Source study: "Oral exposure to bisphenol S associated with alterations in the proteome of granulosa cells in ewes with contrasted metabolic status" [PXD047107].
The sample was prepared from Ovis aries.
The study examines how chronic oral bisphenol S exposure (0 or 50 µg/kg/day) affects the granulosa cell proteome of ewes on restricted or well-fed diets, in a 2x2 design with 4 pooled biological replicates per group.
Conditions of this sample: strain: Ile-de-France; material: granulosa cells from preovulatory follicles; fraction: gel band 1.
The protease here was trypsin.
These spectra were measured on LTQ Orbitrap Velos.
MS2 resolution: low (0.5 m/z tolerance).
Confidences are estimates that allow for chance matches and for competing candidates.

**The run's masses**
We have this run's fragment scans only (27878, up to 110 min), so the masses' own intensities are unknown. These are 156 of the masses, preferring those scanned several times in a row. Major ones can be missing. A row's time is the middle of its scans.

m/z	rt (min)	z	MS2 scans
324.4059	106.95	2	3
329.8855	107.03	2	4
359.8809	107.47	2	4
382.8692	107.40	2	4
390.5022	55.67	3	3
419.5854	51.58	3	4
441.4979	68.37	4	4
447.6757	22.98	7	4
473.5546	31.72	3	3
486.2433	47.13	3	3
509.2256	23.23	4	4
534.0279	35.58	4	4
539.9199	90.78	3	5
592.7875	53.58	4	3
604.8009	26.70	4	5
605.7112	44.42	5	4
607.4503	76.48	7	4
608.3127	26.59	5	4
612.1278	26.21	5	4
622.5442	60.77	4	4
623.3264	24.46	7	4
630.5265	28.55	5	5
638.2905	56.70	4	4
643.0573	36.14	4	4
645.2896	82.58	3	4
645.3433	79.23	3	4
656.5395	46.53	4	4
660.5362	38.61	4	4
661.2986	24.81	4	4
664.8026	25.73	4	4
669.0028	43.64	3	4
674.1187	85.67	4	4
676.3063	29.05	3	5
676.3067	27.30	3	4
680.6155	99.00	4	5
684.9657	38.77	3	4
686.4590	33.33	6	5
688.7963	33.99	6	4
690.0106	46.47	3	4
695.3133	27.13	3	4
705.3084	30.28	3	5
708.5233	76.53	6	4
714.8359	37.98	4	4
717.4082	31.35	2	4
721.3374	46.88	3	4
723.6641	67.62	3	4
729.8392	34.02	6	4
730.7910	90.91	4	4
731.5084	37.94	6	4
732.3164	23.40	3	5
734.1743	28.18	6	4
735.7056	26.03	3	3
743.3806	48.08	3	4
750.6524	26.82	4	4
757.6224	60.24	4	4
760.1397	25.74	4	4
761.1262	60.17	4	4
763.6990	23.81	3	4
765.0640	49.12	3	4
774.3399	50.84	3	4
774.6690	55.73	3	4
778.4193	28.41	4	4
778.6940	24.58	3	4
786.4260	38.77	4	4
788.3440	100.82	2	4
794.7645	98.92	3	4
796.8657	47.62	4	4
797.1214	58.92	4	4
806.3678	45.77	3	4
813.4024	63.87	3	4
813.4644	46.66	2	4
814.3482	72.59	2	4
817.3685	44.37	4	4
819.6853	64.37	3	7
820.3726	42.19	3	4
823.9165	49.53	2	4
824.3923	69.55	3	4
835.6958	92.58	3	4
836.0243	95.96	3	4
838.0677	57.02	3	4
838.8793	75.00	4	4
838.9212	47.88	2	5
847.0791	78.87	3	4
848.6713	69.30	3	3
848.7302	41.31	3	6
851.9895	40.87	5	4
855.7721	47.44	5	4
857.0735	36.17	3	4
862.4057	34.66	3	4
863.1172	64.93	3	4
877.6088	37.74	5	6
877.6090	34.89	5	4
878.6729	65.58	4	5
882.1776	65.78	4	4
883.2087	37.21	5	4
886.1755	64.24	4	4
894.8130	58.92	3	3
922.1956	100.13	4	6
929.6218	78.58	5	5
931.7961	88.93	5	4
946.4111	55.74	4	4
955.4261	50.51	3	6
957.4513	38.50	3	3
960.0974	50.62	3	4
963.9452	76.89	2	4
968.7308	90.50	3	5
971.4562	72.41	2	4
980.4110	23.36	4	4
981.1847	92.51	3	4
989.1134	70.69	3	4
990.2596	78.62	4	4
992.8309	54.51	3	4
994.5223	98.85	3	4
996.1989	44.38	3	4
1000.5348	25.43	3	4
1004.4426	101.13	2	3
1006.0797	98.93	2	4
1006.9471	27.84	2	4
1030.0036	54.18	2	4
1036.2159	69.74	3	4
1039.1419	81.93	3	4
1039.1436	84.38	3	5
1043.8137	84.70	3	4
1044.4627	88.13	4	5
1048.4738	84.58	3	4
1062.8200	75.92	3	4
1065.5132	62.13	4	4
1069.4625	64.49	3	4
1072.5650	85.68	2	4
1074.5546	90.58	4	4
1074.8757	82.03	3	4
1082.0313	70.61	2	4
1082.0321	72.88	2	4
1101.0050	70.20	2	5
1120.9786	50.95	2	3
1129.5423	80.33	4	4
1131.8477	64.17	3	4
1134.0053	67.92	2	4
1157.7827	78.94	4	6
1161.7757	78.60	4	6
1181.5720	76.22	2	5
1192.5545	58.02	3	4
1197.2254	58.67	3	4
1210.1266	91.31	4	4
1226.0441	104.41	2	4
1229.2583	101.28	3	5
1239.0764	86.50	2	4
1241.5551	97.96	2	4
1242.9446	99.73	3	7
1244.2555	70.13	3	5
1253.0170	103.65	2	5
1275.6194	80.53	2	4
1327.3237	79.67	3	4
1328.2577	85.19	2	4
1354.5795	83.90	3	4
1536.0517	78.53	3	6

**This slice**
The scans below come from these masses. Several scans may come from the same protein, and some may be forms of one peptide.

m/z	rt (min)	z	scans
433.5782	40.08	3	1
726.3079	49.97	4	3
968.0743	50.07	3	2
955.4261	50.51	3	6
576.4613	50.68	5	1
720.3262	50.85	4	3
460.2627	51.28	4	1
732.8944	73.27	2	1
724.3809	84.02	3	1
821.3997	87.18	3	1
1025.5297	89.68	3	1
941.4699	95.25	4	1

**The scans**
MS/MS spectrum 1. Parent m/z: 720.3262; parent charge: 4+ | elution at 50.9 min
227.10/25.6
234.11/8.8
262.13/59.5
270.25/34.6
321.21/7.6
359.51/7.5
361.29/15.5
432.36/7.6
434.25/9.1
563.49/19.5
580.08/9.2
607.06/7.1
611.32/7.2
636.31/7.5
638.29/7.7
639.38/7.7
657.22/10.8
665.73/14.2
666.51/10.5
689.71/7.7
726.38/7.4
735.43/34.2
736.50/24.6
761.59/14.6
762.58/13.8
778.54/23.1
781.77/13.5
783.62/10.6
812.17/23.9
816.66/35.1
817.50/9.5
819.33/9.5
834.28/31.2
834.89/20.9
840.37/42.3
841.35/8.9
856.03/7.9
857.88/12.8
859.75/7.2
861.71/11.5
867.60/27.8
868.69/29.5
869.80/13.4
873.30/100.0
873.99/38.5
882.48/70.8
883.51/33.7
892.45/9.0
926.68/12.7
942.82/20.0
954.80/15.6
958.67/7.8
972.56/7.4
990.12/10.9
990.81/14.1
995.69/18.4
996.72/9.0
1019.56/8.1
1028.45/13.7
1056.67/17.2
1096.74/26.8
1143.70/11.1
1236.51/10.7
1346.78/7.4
Possible sequences:
* TC[Carbamidomethyl]VADESHAGC[Carbamidomethyl]EKSLHTLFGDELC[Propionamide]K 0.75
Fragment annotation:
227.10/25.6 n/a
234.11/8.8 a2
262.13/59.5 b2
270.25/34.6 n/a
321.21/7.6 y2
359.51/7.5 n/a
361.29/15.5 b3
432.36/7.6 b4
434.25/9.1 y3
563.49/19.5 y4
580.08/9.2 n/a
607.06/7.1 n/a
611.32/7.2 n/a
636.31/7.5 n/a
638.29/7.7 n/a
639.38/7.7 n/a
657.22/10.8 n/a
665.73/14.2 n/a
666.51/10.5 n/a
689.71/7.7 n/a
726.38/7.4 n/a
735.43/34.2 y6
736.50/24.6 n/a
761.59/14.6 n/a
762.58/13.8 n/a
778.54/23.1 n/a
781.77/13.5 y13++
783.62/10.6 n/a
812.17/23.9 n/a
816.66/35.1 y21+++
817.50/9.5 n/a
819.33/9.5 n/a
834.28/31.2 n/a
834.89/20.9 n/a
840.37/42.3 y22+++
841.35/8.9 n/a
856.03/7.9 n/a
857.88/12.8 n/a
859.75/7.2 n/a
861.71/11.5 n/a
867.60/27.8 n/a
868.69/29.5 n/a
869.80/13.4 n/a
873.30/100.0 y23+++
873.99/38.5 n/a
882.48/70.8 y7
883.51/33.7 y7 isotope
892.45/9.0 n/a
926.68/12.7 n/a
942.82/20.0 b17++
954.80/15.6 y16++
958.67/7.8 n/a
972.56/7.4 n/a
990.12/10.9 y17++ or b18-H2O++
990.81/14.1 n/a
995.69/18.4 y8
996.72/9.0 y8 isotope
1019.56/8.1 n/a
1028.45/13.7 b10
1056.67/17.2 n/a
1096.74/26.8 y9
1143.70/11.1 n/a
1236.51/10.7 n/a
1346.78/7.4 y11

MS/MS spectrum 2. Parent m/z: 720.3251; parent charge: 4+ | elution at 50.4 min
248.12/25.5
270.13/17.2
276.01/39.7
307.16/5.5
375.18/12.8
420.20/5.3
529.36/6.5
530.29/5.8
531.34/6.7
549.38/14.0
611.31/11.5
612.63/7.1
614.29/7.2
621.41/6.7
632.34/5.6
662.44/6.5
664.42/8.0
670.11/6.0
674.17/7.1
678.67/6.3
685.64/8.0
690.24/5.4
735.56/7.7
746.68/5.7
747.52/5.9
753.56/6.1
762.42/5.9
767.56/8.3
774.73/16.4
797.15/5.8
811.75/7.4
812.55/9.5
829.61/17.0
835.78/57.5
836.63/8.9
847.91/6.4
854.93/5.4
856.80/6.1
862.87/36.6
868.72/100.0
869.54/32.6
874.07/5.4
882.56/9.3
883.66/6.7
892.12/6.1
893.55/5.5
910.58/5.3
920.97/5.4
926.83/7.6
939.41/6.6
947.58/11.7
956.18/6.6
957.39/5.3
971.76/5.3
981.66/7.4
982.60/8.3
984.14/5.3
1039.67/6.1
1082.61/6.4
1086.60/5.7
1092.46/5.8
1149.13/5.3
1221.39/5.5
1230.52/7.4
Possible sequences:
* TC[Propionamide]VADESHAGC[Carbamidomethyl]EKSLHTLFGDELC[Carbamidomethyl]K 0.75
Fragment annotation:
248.12/25.5 a2
270.13/17.2 n/a
276.01/39.7 b2
307.16/5.5 y2
375.18/12.8 b3
420.20/5.3 y3
529.36/6.5 n/a
530.29/5.8 n/a
531.34/6.7 y4-H2O
549.38/14.0 y4
611.31/11.5 n/a
612.63/7.1 n/a
614.29/7.2 n/a
621.41/6.7 n/a
632.34/5.6 n/a
662.44/6.5 n/a
664.42/8.0 y5
670.11/6.0 n/a
674.17/7.1 n/a
678.67/6.3 n/a
685.64/8.0 n/a
690.24/5.4 b6
735.56/7.7 n/a
746.68/5.7 n/a
747.52/5.9 n/a
753.56/6.1 n/a
762.42/5.9 n/a
767.56/8.3 y20-H2O+++
774.73/16.4 y13++
797.15/5.8 n/a
811.75/7.4 n/a
812.55/9.5 n/a
829.61/17.0 n/a
835.78/57.5 y22+++
836.63/8.9 n/a
847.91/6.4 n/a
854.93/5.4 n/a
856.80/6.1 n/a
862.87/36.6 n/a
868.72/100.0 y7 or y23+++
869.54/32.6 n/a
874.07/5.4 n/a
882.56/9.3 n/a
883.66/6.7 n/a
892.12/6.1 n/a
893.55/5.5 n/a
910.58/5.3 n/a
920.97/5.4 n/a
926.83/7.6 n/a
939.41/6.6 n/a
947.58/11.7 y16++
956.18/6.6 n/a
957.39/5.3 n/a
971.76/5.3 n/a
981.66/7.4 y8
982.60/8.3 n/a
984.14/5.3 n/a
1039.67/6.1 n/a
1082.61/6.4 y9
1086.60/5.7 n/a
1092.46/5.8 n/a
1149.13/5.3 n/a
1221.39/5.5 n/a
1230.52/7.4 n/a

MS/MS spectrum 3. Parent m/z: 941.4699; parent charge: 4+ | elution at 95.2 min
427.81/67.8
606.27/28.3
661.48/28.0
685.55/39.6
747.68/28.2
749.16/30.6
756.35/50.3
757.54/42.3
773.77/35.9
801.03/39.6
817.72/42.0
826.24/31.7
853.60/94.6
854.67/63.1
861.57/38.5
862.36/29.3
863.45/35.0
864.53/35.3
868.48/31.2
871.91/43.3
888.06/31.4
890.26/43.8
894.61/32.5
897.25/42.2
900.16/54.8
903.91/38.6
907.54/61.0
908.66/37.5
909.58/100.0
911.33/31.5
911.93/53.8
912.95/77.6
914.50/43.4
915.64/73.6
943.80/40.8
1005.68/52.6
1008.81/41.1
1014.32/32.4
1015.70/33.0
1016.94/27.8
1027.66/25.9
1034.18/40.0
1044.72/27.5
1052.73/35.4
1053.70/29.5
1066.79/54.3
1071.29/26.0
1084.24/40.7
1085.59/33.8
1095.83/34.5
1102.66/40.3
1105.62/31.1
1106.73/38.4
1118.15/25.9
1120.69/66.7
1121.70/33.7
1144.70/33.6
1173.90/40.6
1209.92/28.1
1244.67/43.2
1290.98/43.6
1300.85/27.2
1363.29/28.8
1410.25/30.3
Possible sequences: unknown

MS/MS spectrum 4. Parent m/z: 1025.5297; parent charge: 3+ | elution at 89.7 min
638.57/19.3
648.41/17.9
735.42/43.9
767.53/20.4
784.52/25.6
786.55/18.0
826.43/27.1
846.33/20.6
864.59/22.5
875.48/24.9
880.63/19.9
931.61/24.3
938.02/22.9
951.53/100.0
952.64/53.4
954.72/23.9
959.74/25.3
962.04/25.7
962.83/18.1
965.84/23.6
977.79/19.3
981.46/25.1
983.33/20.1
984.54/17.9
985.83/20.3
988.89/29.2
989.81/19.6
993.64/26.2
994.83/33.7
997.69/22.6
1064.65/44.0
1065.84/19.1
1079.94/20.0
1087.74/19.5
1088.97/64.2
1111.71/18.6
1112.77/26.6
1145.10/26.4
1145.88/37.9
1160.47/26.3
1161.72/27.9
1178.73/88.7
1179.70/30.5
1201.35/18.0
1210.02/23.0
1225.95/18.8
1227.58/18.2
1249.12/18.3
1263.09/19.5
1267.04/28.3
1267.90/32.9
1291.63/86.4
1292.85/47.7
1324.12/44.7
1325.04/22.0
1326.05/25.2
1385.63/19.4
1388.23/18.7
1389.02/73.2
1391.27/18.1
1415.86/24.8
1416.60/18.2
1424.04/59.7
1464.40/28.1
Possible sequences:
* LLAENNEIISN[Deamidated]IRDSVINLSESVEDGTK with an M+1 precursor 0.50
* LLAENNEIISNIRDSVINLSESVEDGTK with an M+2 precursor 0.20
* LLAENNEIISNIRDSVIN[Deamidated]LSESVEDGTK with an M+1 precursor 0.15
Deamidation and a 13C precursor both add about 1 Da.
Fragment annotation, assuming the first:
638.57/19.3 n/a
648.41/17.9 y6
735.42/43.9 y7
767.53/20.4 n/a
784.52/25.6 b7
786.55/18.0 n/a
826.43/27.1 n/a
846.33/20.6 n/a
864.59/22.5 y8
875.48/24.9 n/a
880.63/19.9 n/a
931.61/24.3 y17++
938.02/22.9 n/a
951.53/100.0 y9
952.64/53.4 y9 isotope
954.72/23.9 n/a
959.74/25.3 n/a
962.04/25.7 n/a
962.83/18.1 n/a
965.84/23.6 n/a
977.79/19.3 n/a
981.46/25.1 n/a
983.33/20.1 n/a
984.54/17.9 n/a
985.83/20.3 n/a
988.89/29.2 n/a
989.81/19.6 n/a
993.64/26.2 b9-NH3
994.83/33.7 n/a
997.69/22.6 n/a
1064.65/44.0 y10
1065.84/19.1 y10 isotope
1079.94/20.0 n/a
1087.74/19.5 n/a
1088.97/64.2 y20++
1111.71/18.6 n/a
1112.77/26.6 n/a
1145.10/26.4 n/a
1145.88/37.9 y21++
1160.47/26.3 n/a
1161.72/27.9 n/a
1178.73/88.7 y11
1179.70/30.5 y11 isotope
1201.35/18.0 n/a
1210.02/23.0 n/a
1225.95/18.8 n/a
1227.58/18.2 n/a
1249.12/18.3 n/a
1263.09/19.5 n/a
1267.04/28.3 n/a
1267.90/32.9 n/a
1291.63/86.4 y12
1292.85/47.7 n/a
1324.12/44.7 y24++
1325.04/22.0 n/a
1326.05/25.2 n/a
1385.63/19.4 n/a
1388.23/18.7 n/a
1389.02/73.2 y25++
1391.27/18.1 n/a
1415.86/24.8 n/a
1416.60/18.2 n/a
1424.04/59.7 y26++
1464.40/28.1 b27++

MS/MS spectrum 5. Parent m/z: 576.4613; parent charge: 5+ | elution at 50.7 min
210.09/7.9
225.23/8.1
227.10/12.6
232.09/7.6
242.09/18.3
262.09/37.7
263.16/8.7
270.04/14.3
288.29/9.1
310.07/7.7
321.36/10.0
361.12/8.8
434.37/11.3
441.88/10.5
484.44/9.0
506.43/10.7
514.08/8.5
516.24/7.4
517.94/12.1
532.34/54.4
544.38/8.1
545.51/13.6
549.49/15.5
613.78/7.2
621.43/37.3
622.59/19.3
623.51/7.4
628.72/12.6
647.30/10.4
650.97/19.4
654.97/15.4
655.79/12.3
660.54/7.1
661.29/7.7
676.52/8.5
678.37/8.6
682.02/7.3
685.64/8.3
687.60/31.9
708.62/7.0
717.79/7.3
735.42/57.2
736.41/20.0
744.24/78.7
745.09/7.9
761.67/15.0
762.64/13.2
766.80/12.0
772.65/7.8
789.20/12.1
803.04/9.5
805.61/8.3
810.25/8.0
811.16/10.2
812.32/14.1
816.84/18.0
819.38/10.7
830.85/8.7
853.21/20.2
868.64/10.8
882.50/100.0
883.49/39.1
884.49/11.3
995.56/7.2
Possible sequences:
* TC[Carbamidomethyl]VADESHAGC[Carbamidomethyl]EKSLHTLFGDELC[Propionamide]K 0.70
Fragment annotation:
210.09/7.9 n/a
225.23/8.1 n/a
227.10/12.6 n/a
232.09/7.6 n/a
242.09/18.3 n/a
262.09/37.7 b2
263.16/8.7 n/a
270.04/14.3 n/a
288.29/9.1 n/a
310.07/7.7 n/a
321.36/10.0 y2
361.12/8.8 b3
434.37/11.3 y3
441.88/10.5 y7++ or b8-H2O++
484.44/9.0 n/a
506.43/10.7 n/a
514.08/8.5 n/a
516.24/7.4 n/a
517.94/12.1 n/a
532.34/54.4 n/a
544.38/8.1 n/a
545.51/13.6 n/a
549.49/15.5 n/a
613.78/7.2 n/a
621.43/37.3 n/a
622.59/19.3 n/a
623.51/7.4 n/a
628.72/12.6 n/a
647.30/10.4 n/a
650.97/19.4 n/a
654.97/15.4 n/a
655.79/12.3 n/a
660.54/7.1 n/a
661.29/7.7 y5-NH3
676.52/8.5 b6
678.37/8.6 y5
682.02/7.3 n/a
685.64/8.3 n/a
687.60/31.9 n/a
708.62/7.0 y12-H2O++
717.79/7.3 y12++
735.42/57.2 y6
736.41/20.0 y6 isotope
744.24/78.7 n/a
745.09/7.9 n/a
761.67/15.0 n/a
762.64/13.2 n/a
766.80/12.0 n/a
772.65/7.8 n/a
789.20/12.1 n/a
803.04/9.5 n/a
805.61/8.3 n/a
810.25/8.0 n/a
811.16/10.2 n/a
812.32/14.1 n/a
816.84/18.0 n/a
819.38/10.7 n/a
830.85/8.7 n/a
853.21/20.2 n/a
868.64/10.8 n/a
882.50/100.0 y7
883.49/39.1 y7 isotope
884.49/11.3 n/a
995.56/7.2 y8

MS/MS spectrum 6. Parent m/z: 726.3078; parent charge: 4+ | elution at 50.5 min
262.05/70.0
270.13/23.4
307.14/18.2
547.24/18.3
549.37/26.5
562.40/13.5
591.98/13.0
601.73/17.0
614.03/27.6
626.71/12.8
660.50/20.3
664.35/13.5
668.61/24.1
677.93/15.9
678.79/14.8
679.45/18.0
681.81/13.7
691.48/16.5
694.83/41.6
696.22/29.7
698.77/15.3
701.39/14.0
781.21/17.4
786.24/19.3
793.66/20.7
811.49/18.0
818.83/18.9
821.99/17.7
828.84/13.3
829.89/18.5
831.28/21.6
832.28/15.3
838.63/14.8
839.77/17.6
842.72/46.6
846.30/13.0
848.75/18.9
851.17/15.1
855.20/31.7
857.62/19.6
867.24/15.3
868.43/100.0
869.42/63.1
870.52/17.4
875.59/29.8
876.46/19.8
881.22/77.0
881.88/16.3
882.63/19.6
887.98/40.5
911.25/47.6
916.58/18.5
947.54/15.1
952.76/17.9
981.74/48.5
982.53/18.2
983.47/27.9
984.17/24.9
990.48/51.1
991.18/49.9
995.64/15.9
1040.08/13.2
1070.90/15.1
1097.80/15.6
Possible sequences: none found

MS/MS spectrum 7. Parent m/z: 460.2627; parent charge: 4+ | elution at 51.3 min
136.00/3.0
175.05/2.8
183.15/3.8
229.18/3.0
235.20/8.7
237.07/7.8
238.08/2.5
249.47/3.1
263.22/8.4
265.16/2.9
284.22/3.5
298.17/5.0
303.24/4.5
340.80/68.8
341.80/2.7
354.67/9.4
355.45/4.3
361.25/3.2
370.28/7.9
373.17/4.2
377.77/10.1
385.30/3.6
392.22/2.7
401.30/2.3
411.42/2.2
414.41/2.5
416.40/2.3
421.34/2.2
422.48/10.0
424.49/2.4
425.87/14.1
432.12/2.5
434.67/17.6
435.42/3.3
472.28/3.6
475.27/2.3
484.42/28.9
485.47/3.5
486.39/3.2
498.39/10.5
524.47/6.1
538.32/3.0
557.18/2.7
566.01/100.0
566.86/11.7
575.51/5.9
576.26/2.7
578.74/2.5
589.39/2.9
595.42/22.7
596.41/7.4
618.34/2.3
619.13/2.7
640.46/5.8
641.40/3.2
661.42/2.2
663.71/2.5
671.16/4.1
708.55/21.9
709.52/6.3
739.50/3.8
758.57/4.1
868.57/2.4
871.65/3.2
Possible sequences:
* LLRDPIYVEVSIHQR 0.99
Fragment annotation:
136.00/3.0 n/a
175.05/2.8 n/a
183.15/3.8 n/a
229.18/3.0 n/a
235.20/8.7 n/a
237.07/7.8 n/a
238.08/2.5 n/a
249.47/3.1 n/a
263.22/8.4 n/a
265.16/2.9 n/a
284.22/3.5 n/a
298.17/5.0 n/a
303.24/4.5 y2
340.80/68.8 n/a
341.80/2.7 n/a
354.67/9.4 b6++
355.45/4.3 n/a
361.25/3.2 n/a
370.28/7.9 n/a
373.17/4.2 n/a
377.77/10.1 y9+++
385.30/3.6 n/a
392.22/2.7 n/a
401.30/2.3 n/a
411.42/2.2 n/a
414.41/2.5 n/a
416.40/2.3 n/a
421.34/2.2 n/a
422.48/10.0 n/a
424.49/2.4 n/a
425.87/14.1 y7-H2O++
432.12/2.5 n/a
434.67/17.6 y7++
435.42/3.3 n/a
472.28/3.6 n/a
475.27/2.3 n/a
484.42/28.9 y8++
485.47/3.5 n/a
486.39/3.2 n/a
498.39/10.5 b4
524.47/6.1 n/a
538.32/3.0 n/a
557.18/2.7 n/a
566.01/100.0 y9++
566.86/11.7 n/a
575.51/5.9 n/a
576.26/2.7 n/a
578.74/2.5 n/a
589.39/2.9 n/a
595.42/22.7 b5
596.41/7.4 b5 isotope
618.34/2.3 n/a
619.13/2.7 n/a
640.46/5.8 y5
641.40/3.2 n/a
661.42/2.2 n/a
663.71/2.5 n/a
671.16/4.1 n/a
708.55/21.9 b6
709.52/6.3 b6 isotope
739.50/3.8 y6
758.57/4.1 n/a
868.57/2.4 y7
871.65/3.2 b7

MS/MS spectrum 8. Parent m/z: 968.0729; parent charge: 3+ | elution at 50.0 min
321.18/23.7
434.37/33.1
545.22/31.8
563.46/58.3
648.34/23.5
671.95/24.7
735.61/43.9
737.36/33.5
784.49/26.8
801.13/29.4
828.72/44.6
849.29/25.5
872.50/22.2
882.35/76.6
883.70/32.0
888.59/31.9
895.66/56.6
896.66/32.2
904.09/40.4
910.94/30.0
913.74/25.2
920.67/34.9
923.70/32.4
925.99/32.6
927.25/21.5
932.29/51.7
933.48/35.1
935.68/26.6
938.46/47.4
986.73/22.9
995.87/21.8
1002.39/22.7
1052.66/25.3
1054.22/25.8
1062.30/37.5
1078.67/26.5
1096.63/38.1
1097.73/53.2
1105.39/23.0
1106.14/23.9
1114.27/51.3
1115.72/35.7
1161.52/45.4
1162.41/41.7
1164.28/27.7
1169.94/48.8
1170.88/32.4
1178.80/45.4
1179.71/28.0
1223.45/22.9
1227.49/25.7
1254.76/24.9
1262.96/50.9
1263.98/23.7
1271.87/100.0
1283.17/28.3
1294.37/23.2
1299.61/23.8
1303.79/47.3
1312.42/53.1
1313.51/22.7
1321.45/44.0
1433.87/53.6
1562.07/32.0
Possible sequences:
* TC[Carbamidomethyl]VADESHAGC[Carbamidomethyl]EKSLHTLFGDELC[Carbamidomethyl]K + a calcium ion in place of two protons (+37.947 Da) (site open) 0.40
Fragment annotation:
321.18/23.7 n/a
434.37/33.1 n/a
545.22/31.8 n/a
563.46/58.3 n/a
648.34/23.5 a6
671.95/24.7 n/a
735.61/43.9 n/a
737.36/33.5 n/a
784.49/26.8 n/a
801.13/29.4 n/a
828.72/44.6 b22+++
849.29/25.5 n/a
872.50/22.2 n/a
882.35/76.6 b8-H2O
883.70/32.0 n/a
888.59/31.9 n/a
895.66/56.6 n/a
896.66/32.2 n/a
904.09/40.4 n/a
910.94/30.0 b16++
913.74/25.2 n/a
920.67/34.9 n/a
923.70/32.4 n/a
925.99/32.6 n/a
927.25/21.5 n/a
932.29/51.7 n/a
933.48/35.1 n/a
935.68/26.6 n/a
938.46/47.4 n/a
986.73/22.9 n/a
995.87/21.8 n/a
1002.39/22.7 y17++
1052.66/25.3 n/a
1054.22/25.8 n/a
1062.30/37.5 n/a
1078.67/26.5 n/a
1096.63/38.1 n/a
1097.73/53.2 n/a
1105.39/23.0 n/a
1106.14/23.9 n/a
1114.27/51.3 y19++
1115.72/35.7 n/a
1161.52/45.4 n/a
1162.41/41.7 n/a
1164.28/27.7 n/a
1169.94/48.8 n/a
1170.88/32.4 n/a
1178.80/45.4 y20++
1179.71/28.0 n/a
1223.45/22.9 n/a
1227.49/25.7 y21-NH3++ or y21-H2O++
1254.76/24.9 n/a
1262.96/50.9 n/a
1263.98/23.7 n/a
1271.87/100.0 y22++
1283.17/28.3 n/a
1294.37/23.2 n/a
1299.61/23.8 n/a
1303.79/47.3 n/a
1312.42/53.1 n/a
1313.51/22.7 n/a
1321.45/44.0 y23++
1433.87/53.6 n/a
1562.07/32.0 n/a

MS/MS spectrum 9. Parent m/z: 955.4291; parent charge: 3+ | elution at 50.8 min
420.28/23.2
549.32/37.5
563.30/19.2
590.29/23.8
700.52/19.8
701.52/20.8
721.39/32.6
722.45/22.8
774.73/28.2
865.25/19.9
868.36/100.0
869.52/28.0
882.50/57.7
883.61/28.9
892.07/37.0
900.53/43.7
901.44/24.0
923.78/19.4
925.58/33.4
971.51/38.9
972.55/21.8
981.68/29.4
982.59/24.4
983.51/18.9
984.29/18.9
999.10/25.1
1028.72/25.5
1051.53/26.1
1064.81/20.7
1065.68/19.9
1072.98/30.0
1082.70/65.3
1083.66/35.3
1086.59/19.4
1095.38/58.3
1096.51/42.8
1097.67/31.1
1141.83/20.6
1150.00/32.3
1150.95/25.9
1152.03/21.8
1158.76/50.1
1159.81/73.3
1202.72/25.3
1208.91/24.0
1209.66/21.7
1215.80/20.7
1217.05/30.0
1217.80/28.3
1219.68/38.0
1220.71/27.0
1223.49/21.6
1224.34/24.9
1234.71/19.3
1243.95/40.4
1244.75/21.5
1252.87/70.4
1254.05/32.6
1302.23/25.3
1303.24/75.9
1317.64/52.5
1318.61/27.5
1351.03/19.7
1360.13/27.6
Possible sequences:
* TC[Carbamidomethyl]VADESHAGC[Carbamidomethyl]EKSLHTLFGDELC[Carbamidomethyl]K 0.99
Fragment annotation:
420.28/23.2 y3
549.32/37.5 y4
563.30/19.2 n/a
590.29/23.8 n/a
700.52/19.8 n/a
701.52/20.8 y12-H2O++ or y18+++
721.39/32.6 y6
722.45/22.8 n/a
774.73/28.2 y13++
865.25/19.9 n/a
868.36/100.0 y7
869.52/28.0 y7 isotope
882.50/57.7 b8-H2O
883.61/28.9 b8-H2O isotope
892.07/37.0 b16++
900.53/43.7 b8
901.44/24.0 b8 isotope
923.78/19.4 n/a
925.58/33.4 n/a
971.51/38.9 b9
972.55/21.8 b9 isotope
981.68/29.4 y8
982.59/24.4 n/a
983.51/18.9 n/a
984.29/18.9 n/a
999.10/25.1 b18++
1028.72/25.5 n/a
1051.53/26.1 y18++
1064.81/20.7 n/a
1065.68/19.9 n/a
1072.98/30.0 b19++
1082.70/65.3 y9
1083.66/35.3 y9 isotope
1086.59/19.4 n/a
1095.38/58.3 y19++
1096.51/42.8 n/a
1097.67/31.1 n/a
1141.83/20.6 n/a
1150.00/32.3 n/a
1150.95/25.9 n/a
1152.03/21.8 n/a
1158.76/50.1 b21++
1159.81/73.3 y20++
1202.72/25.3 y10-NH3
1208.91/24.0 n/a
1209.66/21.7 n/a
1215.80/20.7 n/a
1217.05/30.0 y21++
1217.80/28.3 n/a
1219.68/38.0 y10
1220.71/27.0 y10 isotope
1223.49/21.6 b22++
1224.34/24.9 n/a
1234.71/19.3 n/a
1243.95/40.4 n/a
1244.75/21.5 n/a
1252.87/70.4 y22++
1254.05/32.6 n/a
1302.23/25.3 y23++
1303.24/75.9 n/a
1317.64/52.5 b12
1318.61/27.5 b12 isotope
1351.03/19.7 n/a
1360.13/27.6 n/a

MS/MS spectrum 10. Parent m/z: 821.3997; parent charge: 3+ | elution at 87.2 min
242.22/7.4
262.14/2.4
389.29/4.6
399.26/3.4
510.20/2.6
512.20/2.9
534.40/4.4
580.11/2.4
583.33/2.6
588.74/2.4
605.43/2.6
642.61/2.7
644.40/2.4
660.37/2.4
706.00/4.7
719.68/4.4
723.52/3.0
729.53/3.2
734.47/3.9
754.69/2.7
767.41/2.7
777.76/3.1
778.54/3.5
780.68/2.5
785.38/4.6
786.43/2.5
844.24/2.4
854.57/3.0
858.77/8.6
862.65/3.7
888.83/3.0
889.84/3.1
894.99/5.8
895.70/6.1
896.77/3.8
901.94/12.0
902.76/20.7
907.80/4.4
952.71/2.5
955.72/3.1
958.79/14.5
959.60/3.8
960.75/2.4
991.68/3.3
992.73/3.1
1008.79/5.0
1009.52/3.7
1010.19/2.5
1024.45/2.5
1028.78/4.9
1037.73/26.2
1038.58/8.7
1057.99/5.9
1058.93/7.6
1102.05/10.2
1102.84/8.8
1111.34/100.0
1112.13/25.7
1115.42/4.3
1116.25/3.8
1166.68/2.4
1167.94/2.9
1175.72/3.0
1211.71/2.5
Possible sequences:
* IQFGTLSDYFDALEKEASANSR 0.99
Fragment annotation:
242.22/7.4 b2
262.14/2.4 y2
389.29/4.6 b3
399.26/3.4 n/a
510.20/2.6 n/a
512.20/2.9 n/a
534.40/4.4 y5
580.11/2.4 n/a
583.33/2.6 n/a
588.74/2.4 n/a
605.43/2.6 y6
642.61/2.7 n/a
644.40/2.4 n/a
660.37/2.4 b6
706.00/4.7 n/a
719.68/4.4 n/a
723.52/3.0 n/a
729.53/3.2 b7-H2O
734.47/3.9 y7
754.69/2.7 n/a
767.41/2.7 n/a
777.76/3.1 n/a
778.54/3.5 n/a
780.68/2.5 n/a
785.38/4.6 n/a
786.43/2.5 n/a
844.24/2.4 n/a
854.57/3.0 n/a
858.77/8.6 y15++
862.65/3.7 n/a
888.83/3.0 n/a
889.84/3.1 n/a
894.99/5.8 n/a
895.70/6.1 n/a
896.77/3.8 n/a
901.94/12.0 y16++
902.76/20.7 n/a
907.80/4.4 n/a
952.71/2.5 n/a
955.72/3.1 n/a
958.79/14.5 y17++
959.60/3.8 n/a
960.75/2.4 n/a
991.68/3.3 y9
992.73/3.1 n/a
1008.79/5.0 n/a
1009.52/3.7 n/a
1010.19/2.5 n/a
1024.45/2.5 n/a
1028.78/4.9 n/a
1037.73/26.2 y19++
1038.58/8.7 n/a
1057.99/5.9 n/a
1058.93/7.6 n/a
1102.05/10.2 y20-H2O++
1102.84/8.8 n/a
1111.34/100.0 y20++
1112.13/25.7 n/a
1115.42/4.3 n/a
1116.25/3.8 n/a
1166.68/2.4 n/a
1167.94/2.9 n/a
1175.72/3.0 y11
1211.71/2.5 n/a

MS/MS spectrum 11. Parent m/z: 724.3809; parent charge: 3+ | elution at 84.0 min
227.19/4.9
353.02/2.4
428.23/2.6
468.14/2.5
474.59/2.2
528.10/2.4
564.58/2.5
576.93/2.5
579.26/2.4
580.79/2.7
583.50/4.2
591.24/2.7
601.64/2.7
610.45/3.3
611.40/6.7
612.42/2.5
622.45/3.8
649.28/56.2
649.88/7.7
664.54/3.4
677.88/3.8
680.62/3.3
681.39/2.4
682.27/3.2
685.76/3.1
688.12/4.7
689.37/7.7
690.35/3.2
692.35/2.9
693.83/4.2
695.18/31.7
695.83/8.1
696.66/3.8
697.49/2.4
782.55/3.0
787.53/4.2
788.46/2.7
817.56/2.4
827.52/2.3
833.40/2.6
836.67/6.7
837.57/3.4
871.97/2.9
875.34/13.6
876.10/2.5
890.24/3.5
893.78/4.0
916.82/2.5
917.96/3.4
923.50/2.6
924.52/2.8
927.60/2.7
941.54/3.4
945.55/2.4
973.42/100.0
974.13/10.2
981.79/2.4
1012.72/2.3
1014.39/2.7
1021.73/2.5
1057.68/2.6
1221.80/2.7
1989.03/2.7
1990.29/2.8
Possible sequences:
* LIPVWEASDLLFPSHYQR 0.90
Fragment annotation:
227.19/4.9 b2
353.02/2.4 n/a
428.23/2.6 n/a
468.14/2.5 n/a
474.59/2.2 n/a
528.10/2.4 n/a
564.58/2.5 n/a
576.93/2.5 n/a
579.26/2.4 n/a
580.79/2.7 y9++
583.50/4.2 n/a
591.24/2.7 n/a
601.64/2.7 n/a
610.45/3.3 b11-H2O++
611.40/6.7 n/a
612.42/2.5 n/a
622.45/3.8 n/a
649.28/56.2 y16+++
649.88/7.7 n/a
664.54/3.4 n/a
677.88/3.8 n/a
680.62/3.3 n/a
681.39/2.4 n/a
682.27/3.2 n/a
685.76/3.1 n/a
688.12/4.7 n/a
689.37/7.7 n/a
690.35/3.2 n/a
692.35/2.9 n/a
693.83/4.2 n/a
695.18/31.7 n/a
695.83/8.1 n/a
696.66/3.8 n/a
697.49/2.4 n/a
782.55/3.0 n/a
787.53/4.2 y6
788.46/2.7 y6 isotope
817.56/2.4 n/a
827.52/2.3 n/a
833.40/2.6 n/a
836.67/6.7 n/a
837.57/3.4 n/a
871.97/2.9 n/a
875.34/13.6 y14++
876.10/2.5 n/a
890.24/3.5 n/a
893.78/4.0 n/a
916.82/2.5 n/a
917.96/3.4 n/a
923.50/2.6 n/a
924.52/2.8 y15++
927.60/2.7 n/a
941.54/3.4 n/a
945.55/2.4 n/a
973.42/100.0 y16++
974.13/10.2 n/a
981.79/2.4 n/a
1012.72/2.3 n/a
1014.39/2.7 n/a
1021.73/2.5 n/a
1057.68/2.6 n/a
1221.80/2.7 n/a
1989.03/2.7 n/a
1990.29/2.8 n/a

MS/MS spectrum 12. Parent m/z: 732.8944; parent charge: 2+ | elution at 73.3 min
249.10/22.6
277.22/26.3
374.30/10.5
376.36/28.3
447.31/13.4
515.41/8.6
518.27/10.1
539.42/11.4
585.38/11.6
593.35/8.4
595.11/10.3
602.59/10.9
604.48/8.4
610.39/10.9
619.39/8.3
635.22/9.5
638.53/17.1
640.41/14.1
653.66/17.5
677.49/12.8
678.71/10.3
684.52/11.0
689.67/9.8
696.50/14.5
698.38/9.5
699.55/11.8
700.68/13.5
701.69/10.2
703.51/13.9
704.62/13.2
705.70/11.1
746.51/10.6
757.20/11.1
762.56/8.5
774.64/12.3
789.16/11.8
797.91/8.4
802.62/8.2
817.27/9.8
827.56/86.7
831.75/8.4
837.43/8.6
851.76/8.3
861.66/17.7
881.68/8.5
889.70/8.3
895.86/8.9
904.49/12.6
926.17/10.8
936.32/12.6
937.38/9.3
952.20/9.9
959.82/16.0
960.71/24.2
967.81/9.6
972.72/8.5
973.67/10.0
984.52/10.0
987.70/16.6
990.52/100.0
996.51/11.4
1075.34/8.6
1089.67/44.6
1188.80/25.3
Possible sequences:
* YLVVYNPLEQAR 0.90
Fragment annotation:
249.10/22.6 n/a
277.22/26.3 b2
374.30/10.5 y3
376.36/28.3 b3
447.31/13.4 a4
515.41/8.6 n/a
518.27/10.1 n/a
539.42/11.4 n/a
585.38/11.6 n/a
593.35/8.4 n/a
595.11/10.3 y10++
602.59/10.9 n/a
604.48/8.4 n/a
610.39/10.9 a5
619.39/8.3 n/a
635.22/9.5 n/a
638.53/17.1 b5
640.41/14.1 n/a
653.66/17.5 n/a
677.49/12.8 n/a
678.71/10.3 n/a
684.52/11.0 n/a
689.67/9.8 n/a
696.50/14.5 y6-NH3
698.38/9.5 n/a
699.55/11.8 n/a
700.68/13.5 n/a
701.69/10.2 n/a
703.51/13.9 n/a
704.62/13.2 n/a
705.70/11.1 n/a
746.51/10.6 n/a
757.20/11.1 n/a
762.56/8.5 n/a
774.64/12.3 n/a
789.16/11.8 n/a
797.91/8.4 n/a
802.62/8.2 n/a
817.27/9.8 n/a
827.56/86.7 y7
831.75/8.4 n/a
837.43/8.6 n/a
851.76/8.3 n/a
861.66/17.7 n/a
881.68/8.5 n/a
889.70/8.3 n/a
895.86/8.9 n/a
904.49/12.6 n/a
926.17/10.8 n/a
936.32/12.6 n/a
937.38/9.3 n/a
952.20/9.9 n/a
959.82/16.0 n/a
960.71/24.2 n/a
967.81/9.6 n/a
972.72/8.5 n/a
973.67/10.0 n/a
984.52/10.0 n/a
987.70/16.6 n/a
990.52/100.0 y8
996.51/11.4 n/a
1075.34/8.6 n/a
1089.67/44.6 y9
1188.80/25.3 y10

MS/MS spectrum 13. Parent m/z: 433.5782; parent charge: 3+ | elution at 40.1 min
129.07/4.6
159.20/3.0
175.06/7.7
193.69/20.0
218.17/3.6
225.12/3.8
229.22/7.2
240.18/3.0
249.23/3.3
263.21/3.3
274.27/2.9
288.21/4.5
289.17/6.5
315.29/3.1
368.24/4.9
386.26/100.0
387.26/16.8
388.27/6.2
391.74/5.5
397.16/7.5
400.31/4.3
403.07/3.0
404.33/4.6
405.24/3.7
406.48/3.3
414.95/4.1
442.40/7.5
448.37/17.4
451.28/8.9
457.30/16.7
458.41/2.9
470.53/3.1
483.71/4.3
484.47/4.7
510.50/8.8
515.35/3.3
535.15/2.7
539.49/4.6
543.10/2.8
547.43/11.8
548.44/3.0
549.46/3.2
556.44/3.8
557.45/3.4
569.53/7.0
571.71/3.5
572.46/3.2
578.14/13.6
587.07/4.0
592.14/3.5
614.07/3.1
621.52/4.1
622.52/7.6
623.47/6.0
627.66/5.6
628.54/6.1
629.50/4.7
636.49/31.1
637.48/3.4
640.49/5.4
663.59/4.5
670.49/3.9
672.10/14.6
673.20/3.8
Possible sequences:
* QEGARELGALVR 0.99
Fragment annotation:
129.07/4.6 n/a
159.20/3.0 n/a
175.06/7.7 y1
193.69/20.0 b4++
218.17/3.6 n/a
225.12/3.8 n/a
229.22/7.2 n/a
240.18/3.0 n/a
249.23/3.3 n/a
263.21/3.3 n/a
274.27/2.9 y2
288.21/4.5 n/a
289.17/6.5 n/a
315.29/3.1 n/a
368.24/4.9 n/a
386.26/100.0 b4
387.26/16.8 n/a
388.27/6.2 n/a
391.74/5.5 n/a
397.16/7.5 n/a
400.31/4.3 n/a
403.07/3.0 n/a
404.33/4.6 n/a
405.24/3.7 n/a
406.48/3.3 n/a
414.95/4.1 n/a
442.40/7.5 n/a
448.37/17.4 n/a
451.28/8.9 n/a
457.30/16.7 n/a
458.41/2.9 n/a
470.53/3.1 n/a
483.71/4.3 n/a
484.47/4.7 n/a
510.50/8.8 n/a
515.35/3.3 y5
535.15/2.7 n/a
539.49/4.6 n/a
543.10/2.8 n/a
547.43/11.8 n/a
548.44/3.0 n/a
549.46/3.2 n/a
556.44/3.8 n/a
557.45/3.4 n/a
569.53/7.0 n/a
571.71/3.5 n/a
572.46/3.2 n/a
578.14/13.6 n/a
587.07/4.0 n/a
592.14/3.5 n/a
614.07/3.1 n/a
621.52/4.1 n/a
622.52/7.6 n/a
623.47/6.0 n/a
627.66/5.6 n/a
628.54/6.1 y6
629.50/4.7 n/a
636.49/31.1 n/a
637.48/3.4 n/a
640.49/5.4 n/a
663.59/4.5 n/a
670.49/3.9 n/a
672.10/14.6 n/a
673.20/3.8 n/a

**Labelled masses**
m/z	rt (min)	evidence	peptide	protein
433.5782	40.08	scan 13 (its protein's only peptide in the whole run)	QEGARELGALVR	Uncharacterized protein (A0AC11DDI7) (rests on one peptide)
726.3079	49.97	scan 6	unassigned	-
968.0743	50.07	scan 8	TC[Carbamidomethyl]VADESHAGC[Carbamidomethyl]EKSLHTLFGDELC[Carbamidomethyl]K plus a calcium ion in place of two protons (+37.947 Da), site not determined (only a guess)	ALB of Bos taurus, a contaminant, if the peptide is right
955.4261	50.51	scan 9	TC[Carbamidomethyl]VADESHAGC[Carbamidomethyl]EKSLHTLFGDELC[Carbamidomethyl]K	ALB of Bos taurus, a contaminant
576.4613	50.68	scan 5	TC[Carbamidomethyl]VADESHAGC[Carbamidomethyl]EKSLHTLFGDELC[Propionamide]K (uncertain)	ALB of Bos taurus, a contaminant, if the peptide is right
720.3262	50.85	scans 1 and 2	TC[Carbamidomethyl]VADESHAGC[Carbamidomethyl]EKSLHTLFGDELC[Propionamide]K (uncertain)	ALB of Bos taurus, a contaminant, if the peptide is right
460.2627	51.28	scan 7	LLRDPIYVEVSIHQR	Zona pellucida sperm-binding protein 4 (A0A835ZHE1)
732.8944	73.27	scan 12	YLVVYNPLEQAR	Alpha-mannosidase (A0A836A4M7)
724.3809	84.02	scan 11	LIPVWEASDLLFPSHYQR	Zona pellucida sperm-binding protein 4 (A0A835ZHE1)
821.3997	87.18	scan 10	IQFGTLSDYFDALEKEASANSR	Alpha-mannosidase (A0A836A4M7)
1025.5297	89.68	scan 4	LLAENNEIISN[Deamidated]IRDSVINLSESVEDGTK with an M+1 precursor (uncertain)	Alpha-mannosidase (A0A836A4M7)
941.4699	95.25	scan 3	unassigned	-

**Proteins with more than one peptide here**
- Scans 4, 10 and 12: 3 peptides of Alpha-mannosidase (JEQ12_017144, A0A836A4M7). These scans cover residues 61-88, 460-481 and 650-661 of its 1144 residues.
- Scans 7 and 11: 2 peptides of Zona pellucida sperm-binding protein 4 (JEQ12_012873, A0A835ZHE1). These scans cover residues 348-362 and 406-423 of its 566 residues.